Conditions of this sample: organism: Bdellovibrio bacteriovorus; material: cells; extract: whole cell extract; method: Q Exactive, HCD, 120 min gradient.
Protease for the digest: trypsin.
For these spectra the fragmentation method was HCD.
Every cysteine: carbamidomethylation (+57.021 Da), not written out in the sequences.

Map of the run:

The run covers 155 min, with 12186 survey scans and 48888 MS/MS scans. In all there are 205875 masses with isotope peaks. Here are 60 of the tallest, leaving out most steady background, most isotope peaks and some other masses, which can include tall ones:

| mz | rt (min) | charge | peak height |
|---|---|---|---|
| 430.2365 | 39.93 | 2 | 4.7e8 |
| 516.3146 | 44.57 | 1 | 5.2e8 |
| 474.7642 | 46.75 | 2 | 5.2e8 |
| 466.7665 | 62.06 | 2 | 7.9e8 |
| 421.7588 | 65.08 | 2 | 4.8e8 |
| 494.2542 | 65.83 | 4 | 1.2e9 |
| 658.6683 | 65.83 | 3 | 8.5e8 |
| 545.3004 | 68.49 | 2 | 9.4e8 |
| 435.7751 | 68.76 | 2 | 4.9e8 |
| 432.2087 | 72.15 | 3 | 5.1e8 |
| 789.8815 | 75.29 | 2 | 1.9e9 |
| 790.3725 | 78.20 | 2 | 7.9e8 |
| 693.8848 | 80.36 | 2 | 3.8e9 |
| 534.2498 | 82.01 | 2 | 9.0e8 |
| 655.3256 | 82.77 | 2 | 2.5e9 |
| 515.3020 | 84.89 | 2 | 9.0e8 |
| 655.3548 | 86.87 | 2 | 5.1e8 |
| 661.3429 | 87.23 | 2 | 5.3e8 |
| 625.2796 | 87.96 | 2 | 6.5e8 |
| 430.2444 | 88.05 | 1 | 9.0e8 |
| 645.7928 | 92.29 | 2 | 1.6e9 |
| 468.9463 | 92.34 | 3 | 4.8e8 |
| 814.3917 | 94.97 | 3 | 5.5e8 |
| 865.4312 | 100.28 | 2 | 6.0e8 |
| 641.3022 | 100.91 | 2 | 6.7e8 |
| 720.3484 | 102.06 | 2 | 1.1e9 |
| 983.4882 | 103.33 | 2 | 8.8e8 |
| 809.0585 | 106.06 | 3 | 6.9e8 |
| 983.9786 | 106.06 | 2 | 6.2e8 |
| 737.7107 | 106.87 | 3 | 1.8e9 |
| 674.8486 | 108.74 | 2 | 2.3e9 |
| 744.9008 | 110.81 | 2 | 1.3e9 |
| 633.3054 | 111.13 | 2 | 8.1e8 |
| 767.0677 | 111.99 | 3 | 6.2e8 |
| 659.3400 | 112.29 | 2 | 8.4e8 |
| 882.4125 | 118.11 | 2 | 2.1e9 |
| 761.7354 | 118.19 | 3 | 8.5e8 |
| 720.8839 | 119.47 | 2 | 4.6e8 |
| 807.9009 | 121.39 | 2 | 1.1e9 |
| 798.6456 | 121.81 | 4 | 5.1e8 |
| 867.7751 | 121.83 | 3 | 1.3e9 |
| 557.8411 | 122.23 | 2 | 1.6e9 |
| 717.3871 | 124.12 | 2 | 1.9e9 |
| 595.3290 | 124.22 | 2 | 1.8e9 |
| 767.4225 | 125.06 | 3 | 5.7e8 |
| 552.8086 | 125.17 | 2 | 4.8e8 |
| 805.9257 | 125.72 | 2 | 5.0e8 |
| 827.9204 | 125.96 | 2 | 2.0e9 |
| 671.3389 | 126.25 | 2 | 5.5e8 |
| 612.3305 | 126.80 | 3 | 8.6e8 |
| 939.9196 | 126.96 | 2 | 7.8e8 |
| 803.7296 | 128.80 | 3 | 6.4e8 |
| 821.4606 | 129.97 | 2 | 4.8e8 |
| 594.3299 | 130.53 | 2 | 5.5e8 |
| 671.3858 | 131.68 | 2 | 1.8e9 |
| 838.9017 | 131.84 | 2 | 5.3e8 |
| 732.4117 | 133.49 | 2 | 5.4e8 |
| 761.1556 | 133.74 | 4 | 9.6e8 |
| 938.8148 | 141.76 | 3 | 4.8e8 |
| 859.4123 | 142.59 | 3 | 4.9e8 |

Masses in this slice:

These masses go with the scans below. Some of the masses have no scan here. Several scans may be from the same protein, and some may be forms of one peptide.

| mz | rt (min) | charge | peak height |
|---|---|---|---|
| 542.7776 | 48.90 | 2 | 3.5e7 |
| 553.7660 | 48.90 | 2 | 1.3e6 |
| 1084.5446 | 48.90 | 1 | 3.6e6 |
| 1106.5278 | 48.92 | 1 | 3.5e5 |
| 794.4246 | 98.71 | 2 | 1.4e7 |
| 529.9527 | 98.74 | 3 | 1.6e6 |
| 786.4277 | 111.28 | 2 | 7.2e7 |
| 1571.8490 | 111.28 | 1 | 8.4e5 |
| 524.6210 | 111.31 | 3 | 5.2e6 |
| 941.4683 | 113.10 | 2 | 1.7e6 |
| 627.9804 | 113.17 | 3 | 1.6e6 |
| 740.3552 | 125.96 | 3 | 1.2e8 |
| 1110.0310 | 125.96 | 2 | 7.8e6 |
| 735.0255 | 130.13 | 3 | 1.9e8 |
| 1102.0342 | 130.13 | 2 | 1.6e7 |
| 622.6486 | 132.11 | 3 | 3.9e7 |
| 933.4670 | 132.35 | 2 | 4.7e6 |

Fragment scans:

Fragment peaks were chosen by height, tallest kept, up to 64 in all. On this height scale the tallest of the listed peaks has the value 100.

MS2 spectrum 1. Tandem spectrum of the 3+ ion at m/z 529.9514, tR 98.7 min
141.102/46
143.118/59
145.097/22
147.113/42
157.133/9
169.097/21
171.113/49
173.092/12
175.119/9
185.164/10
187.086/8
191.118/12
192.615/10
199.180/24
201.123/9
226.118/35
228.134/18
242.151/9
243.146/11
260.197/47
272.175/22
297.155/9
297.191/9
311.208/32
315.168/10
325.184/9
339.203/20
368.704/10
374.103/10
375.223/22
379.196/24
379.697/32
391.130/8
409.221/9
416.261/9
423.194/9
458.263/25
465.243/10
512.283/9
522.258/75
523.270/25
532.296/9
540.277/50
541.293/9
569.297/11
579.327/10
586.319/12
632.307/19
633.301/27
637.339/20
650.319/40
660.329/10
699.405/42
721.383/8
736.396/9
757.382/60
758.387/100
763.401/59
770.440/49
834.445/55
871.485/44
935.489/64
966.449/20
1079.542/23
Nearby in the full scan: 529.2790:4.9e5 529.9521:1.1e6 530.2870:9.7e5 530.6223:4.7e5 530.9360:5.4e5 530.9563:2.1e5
Top hit: VAGSPAGITALQM[Oxidation]DIK 0.99
Peak annotations: 147.113 y1, 260.197 y2, 375.223 y3, 522.258 y4, 650.319 y5, 763.401 y6, 834.445 y7, 935.489 y8, 637.339 y12²⁺, 171.113 b2, 228.134 b3, 315.168 b4, 540.277 b7, 458.263 y4-CH4SO, 586.319 y5-CH4SO, 632.307 y5-H2O, 699.405 y6-CH4SO, 770.440 y7-CH4SO, 871.485 y8-CH4SO, 297.155 b4-H2O, 465.243 b6-H2O, 736.396 b9-H2O, 143.118 a2, 512.283 a7, 141.102 int PA-CO, 145.097 int TA-CO, 169.097 int PA, 173.092 int TA, 226.118 int PAG, 242.151 int LQ, 339.203 int PAGI, 391.130 int QM[Oxidation]D
Probable co-eluting peptide: AFGVHIEEEGLAYR/3 at m/z 530.94, with 175.119 y1, 409.221 y3, 579.327 y5, 966.449 y8, 1079.542 y9

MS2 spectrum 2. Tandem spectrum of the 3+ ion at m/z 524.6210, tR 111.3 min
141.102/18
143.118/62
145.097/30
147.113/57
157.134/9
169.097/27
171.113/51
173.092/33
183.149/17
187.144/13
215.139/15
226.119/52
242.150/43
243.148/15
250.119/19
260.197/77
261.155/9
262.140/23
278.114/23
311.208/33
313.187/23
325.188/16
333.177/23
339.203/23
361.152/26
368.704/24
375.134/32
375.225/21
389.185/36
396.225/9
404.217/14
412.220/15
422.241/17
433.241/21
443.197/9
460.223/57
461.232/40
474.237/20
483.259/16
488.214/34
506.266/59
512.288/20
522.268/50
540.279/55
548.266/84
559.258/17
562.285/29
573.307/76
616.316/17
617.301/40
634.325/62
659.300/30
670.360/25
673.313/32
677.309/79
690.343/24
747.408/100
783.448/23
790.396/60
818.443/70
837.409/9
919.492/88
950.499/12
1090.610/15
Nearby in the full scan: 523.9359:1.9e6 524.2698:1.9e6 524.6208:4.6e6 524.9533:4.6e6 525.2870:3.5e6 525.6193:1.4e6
Against scan 1, this peptide measures about 15.99 Da lighter. Recurring here: that scan's b2, b7, y1, y2 and y3. Moved by the same mass: scan 1's y4 to 506.266, y5 to 634.325, y6 to 747.408, y7 to 818.443, y8 to 919.492.
Top hit: VAGSPAGITALQMDIK 0.99
Peak annotations: 147.113 y1, 260.197 y2, 375.225 y3, 506.266 y4, 634.325 y5, 747.408 y6, 818.443 y7, 919.492 y8, 171.113 b2, 412.220 b5, 483.259 b6, 540.279 b7, 616.316 y5-H2O, 617.301 y5-NH3, 522.268 b7-H2O, 143.118 a2, 226.119 int PAG, 242.150 int AGI, 313.187 int ALQ, 339.203 int PAGI, 375.134 int QMD
Probable co-eluting peptide: M[Oxidation]LQALPLIESGAADK/3 at m/z 524.95, with 262.140 y2, 333.177 y3, 389.185 b3, 404.217 y4, 460.223 b4, 548.266 y6, 573.307 b5, 670.360 b6, 677.309 y7, 783.448 b7, 790.396 y8

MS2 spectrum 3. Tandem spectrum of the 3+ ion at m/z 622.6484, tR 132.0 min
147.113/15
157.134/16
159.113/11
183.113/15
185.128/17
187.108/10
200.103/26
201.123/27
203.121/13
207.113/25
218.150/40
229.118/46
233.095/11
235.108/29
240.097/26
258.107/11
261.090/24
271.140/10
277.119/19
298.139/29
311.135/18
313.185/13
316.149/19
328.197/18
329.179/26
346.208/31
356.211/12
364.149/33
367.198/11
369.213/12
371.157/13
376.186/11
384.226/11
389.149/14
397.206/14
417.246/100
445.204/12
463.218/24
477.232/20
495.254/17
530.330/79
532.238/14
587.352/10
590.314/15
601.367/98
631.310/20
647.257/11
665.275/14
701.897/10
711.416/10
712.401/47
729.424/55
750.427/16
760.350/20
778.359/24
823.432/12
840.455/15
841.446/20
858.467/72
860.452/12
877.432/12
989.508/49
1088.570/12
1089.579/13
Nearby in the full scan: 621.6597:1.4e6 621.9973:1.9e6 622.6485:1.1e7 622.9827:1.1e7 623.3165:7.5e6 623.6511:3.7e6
Top hit: IDSVSFEVMEQALAQAK 0.99
Peak annotations: 147.113 y1, 218.150 y2, 346.208 y3, 417.246 y4, 530.330 y5, 601.367 y6, 729.424 y7, 858.467 y8, 989.508 y9, 495.254 y9²⁺, 1088.570 y10, 229.118 b2, 316.149 b3, 778.359 b7, 877.432 b8, 328.197 y3-H2O, 329.179 y3-NH3, 712.401 y7-NH3, 840.455 y8-H2O, 841.446 y8-NH3, 298.139 b3-H2O, 397.206 b4-H2O, 631.310 b6-H2O, 760.350 b7-H2O, 201.123 a2, 157.134 int AL-CO, 159.113 int SV-CO, 185.128 int AL, 187.108 int SV, 200.103 int QA, 207.113 int SF-CO, 233.095 int ME-CO, 235.108 int SF, 240.097 int EQ-H2O, 258.107 int EQ, 261.090 int ME, 271.140 int AQA, 277.119 int FE, 313.185 int QAL, 364.149 int SFE, 376.186 int FEV, 384.226 int QALA, 389.149 int MEQ, 463.218 int VSFE, 1089.579 y10+i

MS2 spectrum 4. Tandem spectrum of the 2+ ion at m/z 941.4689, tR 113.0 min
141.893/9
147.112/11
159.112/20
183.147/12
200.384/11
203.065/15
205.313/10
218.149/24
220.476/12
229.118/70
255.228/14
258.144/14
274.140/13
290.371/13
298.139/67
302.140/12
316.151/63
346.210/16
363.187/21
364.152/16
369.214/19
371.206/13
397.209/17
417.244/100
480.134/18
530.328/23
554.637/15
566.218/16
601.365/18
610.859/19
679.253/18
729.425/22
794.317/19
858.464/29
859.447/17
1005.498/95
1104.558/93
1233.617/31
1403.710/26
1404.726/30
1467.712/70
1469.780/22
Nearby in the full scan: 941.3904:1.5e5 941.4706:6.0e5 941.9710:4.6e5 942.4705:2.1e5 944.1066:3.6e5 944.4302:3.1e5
Relative to scan 3, this peptide measures about 16.00 Da heavier. Shared peaks include that scan's y1, y2, y3, y4, y5, y6, y7 and y8. Moved by the same mass: that scan's y9 to 1005.498, y10 to 1104.558.
Top hit: IDSVSFEVM[Oxidation]EQALAQAK 0.99
Peak annotations: 147.112 y1, 218.149 y2, 346.210 y3, 417.244 y4, 530.328 y5, 601.365 y6, 729.425 y7, 858.464 y8, 1005.498 y9, 1104.558 y10, 1233.617 y11, 1467.712 y13, 229.118 b2, 316.151 b3, 1403.710 y13-CH4SO, 298.139 b3-H2O, 397.209 b4-H2O, 203.065 int DS, 274.140 int SVS

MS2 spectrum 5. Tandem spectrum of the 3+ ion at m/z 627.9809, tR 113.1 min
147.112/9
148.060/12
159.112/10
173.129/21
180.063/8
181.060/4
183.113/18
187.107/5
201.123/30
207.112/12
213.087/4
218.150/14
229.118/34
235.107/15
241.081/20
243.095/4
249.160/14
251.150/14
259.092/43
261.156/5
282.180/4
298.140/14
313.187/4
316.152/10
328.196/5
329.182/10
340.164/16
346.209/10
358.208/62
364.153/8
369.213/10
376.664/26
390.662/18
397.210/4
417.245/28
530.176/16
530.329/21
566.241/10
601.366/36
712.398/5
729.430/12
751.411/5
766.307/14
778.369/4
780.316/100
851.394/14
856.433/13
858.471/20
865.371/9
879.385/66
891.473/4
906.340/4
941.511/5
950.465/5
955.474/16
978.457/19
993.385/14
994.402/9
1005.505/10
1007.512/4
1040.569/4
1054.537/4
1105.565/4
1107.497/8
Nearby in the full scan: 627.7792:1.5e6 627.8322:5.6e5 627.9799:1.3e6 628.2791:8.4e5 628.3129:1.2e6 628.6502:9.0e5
The same neutral mass as scan 4, at another charge and at about the same time. Recurring here: that scan's y2, y3, y4, y5, y6, y7, y8 and y9.
Top hit: IDSVSFEVM[Oxidation]EQALAQAK 0.99
Peak annotations: 147.112 y1, 218.150 y2, 346.209 y3, 417.245 y4, 530.329 y5, 601.366 y6, 729.430 y7, 858.471 y8, 1005.505 y9, 229.118 b2, 316.152 b3, 778.369 b7, 328.196 y3-H2O, 329.182 y3-NH3, 712.398 y7-NH3, 941.511 y9-CH4SO, 1040.569 y10-CH4SO, 298.140 b3-H2O, 397.210 b4-H2O, 201.123 a2, 313.187 int QAL, 364.153 int SFE

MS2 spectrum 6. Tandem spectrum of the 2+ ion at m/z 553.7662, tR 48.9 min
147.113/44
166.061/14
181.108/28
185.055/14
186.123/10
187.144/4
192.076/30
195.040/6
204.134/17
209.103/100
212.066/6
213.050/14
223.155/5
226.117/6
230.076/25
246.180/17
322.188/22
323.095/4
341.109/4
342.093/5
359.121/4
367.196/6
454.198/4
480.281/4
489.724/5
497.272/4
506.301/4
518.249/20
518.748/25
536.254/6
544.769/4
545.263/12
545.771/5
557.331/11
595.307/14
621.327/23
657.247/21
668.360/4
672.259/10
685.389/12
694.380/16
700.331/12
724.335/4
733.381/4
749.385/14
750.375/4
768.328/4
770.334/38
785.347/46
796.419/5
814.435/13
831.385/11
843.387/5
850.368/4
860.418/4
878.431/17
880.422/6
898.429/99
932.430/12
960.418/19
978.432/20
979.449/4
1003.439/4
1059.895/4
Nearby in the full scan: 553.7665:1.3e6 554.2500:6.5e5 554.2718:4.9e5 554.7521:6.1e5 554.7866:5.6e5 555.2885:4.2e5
Top hit: AHILNEMEK with a sodium ion in place of a proton (+21.982 Da); the site is not settled 0.90
Peak annotations: 147.113 y1, 672.259 y5, 785.347 y6, 898.429 y7, 518.249 y8²⁺, 209.103 b2, 322.188 b3, 700.331 b6, 831.385 b7, 960.418 b8, 768.328 y6-NH3, 880.422 y7-H2O, 181.108 a2, 932.430 a8, 544.769 precursor-H2O²⁺, 518.748 y8²⁺+i

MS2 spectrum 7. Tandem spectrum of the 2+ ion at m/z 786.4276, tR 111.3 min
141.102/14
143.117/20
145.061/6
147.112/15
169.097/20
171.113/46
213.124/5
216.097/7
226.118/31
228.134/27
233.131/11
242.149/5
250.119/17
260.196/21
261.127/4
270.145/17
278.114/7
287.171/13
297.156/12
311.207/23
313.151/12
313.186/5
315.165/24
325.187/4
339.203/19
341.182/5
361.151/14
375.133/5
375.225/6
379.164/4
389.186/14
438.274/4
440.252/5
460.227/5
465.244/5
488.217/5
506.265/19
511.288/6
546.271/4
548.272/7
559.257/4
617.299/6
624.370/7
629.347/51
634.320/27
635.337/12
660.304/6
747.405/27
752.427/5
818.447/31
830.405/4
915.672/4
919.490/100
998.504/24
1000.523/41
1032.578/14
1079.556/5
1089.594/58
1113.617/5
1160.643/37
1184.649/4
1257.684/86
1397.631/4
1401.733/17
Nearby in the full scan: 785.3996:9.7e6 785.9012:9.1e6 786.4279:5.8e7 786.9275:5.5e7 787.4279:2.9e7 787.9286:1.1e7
Same neutral mass as scan 2, in a different charge state and at about the same time. The peaks in common include scan 2's y1, y2, y3, y4, y5, y6, y7 and y8.
Top hit: VAGSPAGITALQMDIK 0.99
Peak annotations: 147.112 y1, 260.196 y2, 375.225 y3, 506.265 y4, 634.320 y5, 747.405 y6, 818.447 y7, 919.490 y8, 1032.578 y9, 1089.594 y10, 1160.643 y11, 1257.684 y12, 629.347 y12²⁺, 1401.733 y14, 171.113 b2, 228.134 b3, 315.165 b4, 617.299 y5-NH3, 297.156 b4-H2O, 465.244 b6-H2O, 143.117 a2, 287.171 a4, 141.102 int PA-CO, 145.061 int GS, 169.097 int PA, 216.097 int AGS, 226.118 int PAG, 242.149 int LQ, 313.151 int AGSP, 313.186 int ALQ, 339.203 int PAGI, 375.133 int QMD, 440.252 int PAGIT, 488.217 int LQMD, 511.288 int PAGITA
Probable co-eluting peptide: M[Oxidation]LQALPLIESGAADK/2 at m/z 786.92, with 261.127 b2, 389.186 b3, 1000.523 y10, 1113.617 y11, 1184.649 y12

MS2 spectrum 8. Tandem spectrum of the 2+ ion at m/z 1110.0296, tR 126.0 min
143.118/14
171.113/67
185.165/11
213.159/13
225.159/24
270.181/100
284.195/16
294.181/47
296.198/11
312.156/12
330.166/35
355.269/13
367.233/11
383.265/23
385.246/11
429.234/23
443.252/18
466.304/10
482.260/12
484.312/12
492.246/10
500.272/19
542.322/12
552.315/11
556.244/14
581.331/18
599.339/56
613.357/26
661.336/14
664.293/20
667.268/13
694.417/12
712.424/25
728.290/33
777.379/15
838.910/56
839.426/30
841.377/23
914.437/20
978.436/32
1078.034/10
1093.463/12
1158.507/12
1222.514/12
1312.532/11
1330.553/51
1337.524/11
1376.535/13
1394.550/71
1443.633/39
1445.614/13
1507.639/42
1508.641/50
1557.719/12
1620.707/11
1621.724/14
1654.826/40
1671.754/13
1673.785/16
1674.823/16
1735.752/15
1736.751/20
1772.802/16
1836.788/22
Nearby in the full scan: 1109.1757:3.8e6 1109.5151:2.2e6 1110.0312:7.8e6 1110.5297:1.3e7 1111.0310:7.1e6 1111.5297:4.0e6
Top hit: VAVLTDILGDEDHLGDM[Oxidation]DFK 0.99
Peak annotations: 294.181 y2, 556.244 y4, 728.290 y6, 841.377 y7, 978.436 y8, 1093.463 y9, 1222.514 y10, 1337.524 y11, 1394.550 y12, 1507.639 y13, 1620.707 y14, 1735.752 y15, 1836.788 y16, 171.113 b2, 270.181 b3, 383.265 b4, 484.312 b5, 599.339 b6, 712.424 b7, 492.246 y4-CH4SO, 664.293 y6-CH4SO, 777.379 y7-CH4SO, 914.437 y8-CH4SO, 1158.507 y10-CH4SO, 1330.553 y12-CH4SO, 1376.535 y12-H2O, 1443.633 y13-CH4SO, 1671.754 y15-CH4SO, 1772.802 y16-CH4SO, 466.304 b5-H2O, 581.331 b6-H2O, 694.417 b7-H2O, 143.118 a2, 355.269 a4, 1078.034 precursor-CH4SO²⁺, 185.165 int VL-CO, 213.159 int VL, 284.195 int AVL, 312.156 int LTD-H2O, 330.166 int LTD, 385.246 int AVLT, 429.234 int VLTD, 443.252 int LTDI, 1508.641 y13+i, 1621.724 y14+i, 1736.751 y15+i

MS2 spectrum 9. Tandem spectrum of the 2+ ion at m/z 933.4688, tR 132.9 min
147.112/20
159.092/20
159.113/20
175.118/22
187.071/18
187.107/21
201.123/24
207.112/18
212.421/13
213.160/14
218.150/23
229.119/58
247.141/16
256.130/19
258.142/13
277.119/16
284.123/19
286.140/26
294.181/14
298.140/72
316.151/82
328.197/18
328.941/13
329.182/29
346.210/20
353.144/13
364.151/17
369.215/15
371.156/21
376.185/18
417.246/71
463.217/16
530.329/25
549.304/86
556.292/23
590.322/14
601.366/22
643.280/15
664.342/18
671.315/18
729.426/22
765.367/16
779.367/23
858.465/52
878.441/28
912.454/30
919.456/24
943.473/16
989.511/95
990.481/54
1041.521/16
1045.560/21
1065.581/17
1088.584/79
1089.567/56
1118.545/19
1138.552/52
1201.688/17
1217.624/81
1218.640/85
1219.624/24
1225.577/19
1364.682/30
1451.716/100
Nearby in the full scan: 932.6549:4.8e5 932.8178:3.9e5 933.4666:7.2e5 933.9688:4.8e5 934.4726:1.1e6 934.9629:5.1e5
The same neutral mass as scan 3, in a different charge state. Shared peaks include scan 3's y3, y4, y5, y6, y7, y8, y9 and y10.
Top hit: IDSVSFEVMEQALAQAK 0.99
Peak annotations: 147.112 y1, 218.150 y2, 346.210 y3, 417.246 y4, 530.329 y5, 601.366 y6, 729.426 y7, 858.465 y8, 989.511 y9, 1088.584 y10, 1217.624 y11, 1364.682 y12, 1451.716 y13, 229.119 b2, 316.151 b3, 328.197 y3-H2O, 329.182 y3-NH3, 298.140 b3-H2O, 201.123 a2, 159.113 int SV-CO, 187.107 int SV, 277.119 int FE, 364.151 int SFE, 376.185 int FEV, 463.217 int VSFE

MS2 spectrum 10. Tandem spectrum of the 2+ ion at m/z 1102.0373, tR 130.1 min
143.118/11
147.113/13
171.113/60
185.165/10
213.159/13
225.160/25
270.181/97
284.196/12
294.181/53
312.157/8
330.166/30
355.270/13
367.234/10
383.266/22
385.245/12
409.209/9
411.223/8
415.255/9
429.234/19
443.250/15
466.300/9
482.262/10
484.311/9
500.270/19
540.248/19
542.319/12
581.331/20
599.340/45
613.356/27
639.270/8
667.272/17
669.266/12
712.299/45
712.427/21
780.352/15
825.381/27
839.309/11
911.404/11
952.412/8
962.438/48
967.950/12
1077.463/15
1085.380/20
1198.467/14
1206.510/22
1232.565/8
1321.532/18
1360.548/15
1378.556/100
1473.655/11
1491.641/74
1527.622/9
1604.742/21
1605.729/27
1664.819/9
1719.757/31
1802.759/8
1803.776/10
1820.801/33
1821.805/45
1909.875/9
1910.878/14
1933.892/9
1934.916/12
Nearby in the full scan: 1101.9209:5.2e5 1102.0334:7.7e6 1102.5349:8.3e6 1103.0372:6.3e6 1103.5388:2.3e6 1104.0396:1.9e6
Relative to scan 8, the neutral mass is about 15.98 Da lighter. The peaks in common include scan 8's b2, b3, b4, b5, b6, b7 and y2. Shifted by that mass: that scan's y4 to 540.248, y6 to 712.299, y7 to 825.381, y8 to 962.438, y9 to 1077.463.
Top hit: VAVLTDILGDEDHLGDMDFK 0.99
Peak annotations: 147.113 y1, 294.181 y2, 409.209 y3, 540.248 y4, 712.299 y6, 825.381 y7, 962.438 y8, 1077.463 y9, 1206.510 y10, 1321.532 y11, 1378.556 y12, 1491.641 y13, 1719.757 y15, 1820.801 y16, 1933.892 y17, 171.113 b2, 270.181 b3, 383.266 b4, 484.311 b5, 599.340 b6, 712.427 b7, 1909.875 b18, 1360.548 y12-H2O, 1803.776 y16-NH3, 466.300 b5-H2O, 581.331 b6-H2O, 143.118 a2, 355.270 a4, 185.165 int VL-CO, 213.159 int VL, 284.196 int AVL, 312.157 int LTD-H2O, 330.166 int LTD, 385.245 int AVLT, 429.234 int VLTD, 443.250 int LTDI, 1821.805 y16+i, 1910.878 b18+i

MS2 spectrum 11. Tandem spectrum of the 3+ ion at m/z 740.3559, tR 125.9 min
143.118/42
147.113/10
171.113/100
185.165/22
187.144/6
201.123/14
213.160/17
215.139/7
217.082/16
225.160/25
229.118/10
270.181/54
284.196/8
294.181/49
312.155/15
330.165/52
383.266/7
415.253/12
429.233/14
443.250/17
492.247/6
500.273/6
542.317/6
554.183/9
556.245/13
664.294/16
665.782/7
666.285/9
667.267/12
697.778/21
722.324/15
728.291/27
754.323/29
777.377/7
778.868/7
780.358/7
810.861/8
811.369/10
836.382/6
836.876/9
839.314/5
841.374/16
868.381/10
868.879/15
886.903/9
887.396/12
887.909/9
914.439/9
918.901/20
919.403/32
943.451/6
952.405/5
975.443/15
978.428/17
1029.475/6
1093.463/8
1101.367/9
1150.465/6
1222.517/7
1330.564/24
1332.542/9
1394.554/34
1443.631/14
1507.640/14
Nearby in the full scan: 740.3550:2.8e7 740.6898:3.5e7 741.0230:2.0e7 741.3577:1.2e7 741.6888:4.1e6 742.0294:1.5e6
Same neutral mass as scan 8, at another charge and at about the same time. Recurring here: scan 8's y2, y4, y6, y7, y8, y9, y12 and y13.
Top hit: VAVLTDILGDEDHLGDM[Oxidation]DFK 0.99
Peak annotations: 147.113 y1, 294.181 y2, 556.245 y4, 728.291 y6, 841.374 y7, 978.428 y8, 1093.463 y9, 1394.554 y12, 697.778 y12²⁺, 1507.640 y13, 754.323 y13²⁺, 810.861 y14²⁺, 868.381 y15²⁺, 918.901 y16²⁺, 975.443 y17²⁺, 171.113 b2, 270.181 b3, 383.266 b4, 492.247 y4-CH4SO, 664.294 y6-CH4SO, 777.377 y7-CH4SO, 914.439 y8-CH4SO, 665.782 y12-CH4SO²⁺, 1443.631 y13-CH4SO, 722.324 y13-CH4SO²⁺, 778.868 y14-CH4SO²⁺, 836.382 y15-CH4SO²⁺, 886.903 y16-CH4SO²⁺, 143.118 a2, 185.165 int VL-CO, 187.144 int LT-CO, 201.123 int DI-CO, 213.160 int VL, 215.139 int LT, 217.082 int TD, 229.118 int DI, 284.196 int AVL, 312.155 int LTD-H2O, 330.165 int LTD, 429.233 int VLTD, 443.250 int LTDI, 666.285 y12-CH4SO²⁺+i, 811.369 y14²⁺+i, 868.879 y15²⁺+i, 919.403 y16²⁺+i

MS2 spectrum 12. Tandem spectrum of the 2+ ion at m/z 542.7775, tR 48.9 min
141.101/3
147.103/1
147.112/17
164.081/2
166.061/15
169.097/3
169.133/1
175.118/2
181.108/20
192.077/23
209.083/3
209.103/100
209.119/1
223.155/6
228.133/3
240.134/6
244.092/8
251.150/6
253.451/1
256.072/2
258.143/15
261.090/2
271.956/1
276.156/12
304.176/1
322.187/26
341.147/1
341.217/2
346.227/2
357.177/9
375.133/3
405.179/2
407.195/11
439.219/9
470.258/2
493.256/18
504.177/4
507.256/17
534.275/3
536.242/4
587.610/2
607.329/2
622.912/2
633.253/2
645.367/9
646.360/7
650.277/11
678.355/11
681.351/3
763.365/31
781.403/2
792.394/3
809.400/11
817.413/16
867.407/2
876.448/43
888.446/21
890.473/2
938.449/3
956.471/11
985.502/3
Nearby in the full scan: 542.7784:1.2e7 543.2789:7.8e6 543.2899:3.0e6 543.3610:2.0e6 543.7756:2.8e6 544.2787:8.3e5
Compared with scan 6, this peptide measures about 21.98 Da lighter. The peaks in common include scan 6's b2, b3 and y1. Moved by the same mass: scan 6's b6 to 678.355, b7 to 809.400, y5 to 650.277, y6 to 763.365, y7 to 876.448.
Top hit: AHILNEMEK 0.99
Peak annotations: 147.112 y1, 276.156 y2, 407.195 y3, 536.242 y4, 650.277 y5, 763.365 y6, 876.448 y7, 507.256 y8²⁺, 209.103 b2, 322.187 b3, 678.355 b6, 809.400 b7, 258.143 y2-H2O, 633.253 y5-NH3, 304.176 b3-H2O, 181.108 a2, 781.403 a7, 223.155 int HI-CO, 228.133 int LN, 244.092 int NE, 251.150 int HI, 261.090 int EM, 341.217 int ILN, 357.177 int LNE, 375.133 int NEM, 470.258 int ILNE, 504.177 int NEME
Probable co-eluting peptide: VPAGDANVVSR/2 at m/z 542.79, with 175.118 y1, 645.367 y6, 817.413 y8, 888.446 y9, 985.502 y10

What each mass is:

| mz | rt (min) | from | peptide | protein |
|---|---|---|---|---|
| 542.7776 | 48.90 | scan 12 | AHILNEMEK | pnp |
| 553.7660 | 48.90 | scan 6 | AHILNEMEK plus a sodium ion in place of a proton (+21.982 Da), site not determined | pnp |
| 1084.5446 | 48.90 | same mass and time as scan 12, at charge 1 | AHILNEMEK | pnp |
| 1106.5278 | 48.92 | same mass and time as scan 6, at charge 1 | AHILNEMEK with a sodium ion in place of a proton (+21.982 Da) (unlocalised) | pnp |
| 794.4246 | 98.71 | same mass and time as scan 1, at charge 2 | VAGSPAGITALQM[Oxidation]DIK | pnp |
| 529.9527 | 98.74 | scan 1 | VAGSPAGITALQM[Oxidation]DIK | pnp |
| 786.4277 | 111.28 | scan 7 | VAGSPAGITALQMDIK | pnp |
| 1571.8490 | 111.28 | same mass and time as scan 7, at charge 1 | VAGSPAGITALQMDIK | pnp |
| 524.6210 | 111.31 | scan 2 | VAGSPAGITALQMDIK | pnp |
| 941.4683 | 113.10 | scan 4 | IDSVSFEVM[Oxidation]EQALAQAK | pnp |
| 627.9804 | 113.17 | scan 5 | IDSVSFEVM[Oxidation]EQALAQAK | pnp |
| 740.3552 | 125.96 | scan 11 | VAVLTDILGDEDHLGDM[Oxidation]DFK | pnp |
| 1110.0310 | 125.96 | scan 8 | VAVLTDILGDEDHLGDM[Oxidation]DFK | pnp |
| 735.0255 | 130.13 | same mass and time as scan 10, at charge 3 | VAVLTDILGDEDHLGDMDFK | pnp |
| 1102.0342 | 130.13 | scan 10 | VAVLTDILGDEDHLGDMDFK | pnp |
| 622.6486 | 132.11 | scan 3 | IDSVSFEVMEQALAQAK | pnp |
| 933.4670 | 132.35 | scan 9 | IDSVSFEVMEQALAQAK | pnp |

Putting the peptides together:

- Scans 1, 2, 3, 4, 5, 6, 7, 8, 9, 10, 11 and 12: 4 peptides of Polyribonucleotide nucleotidyltransferase (pnp, Q6MMS2). These scans cover residues 478-530 and 534-542 of its 697 residues.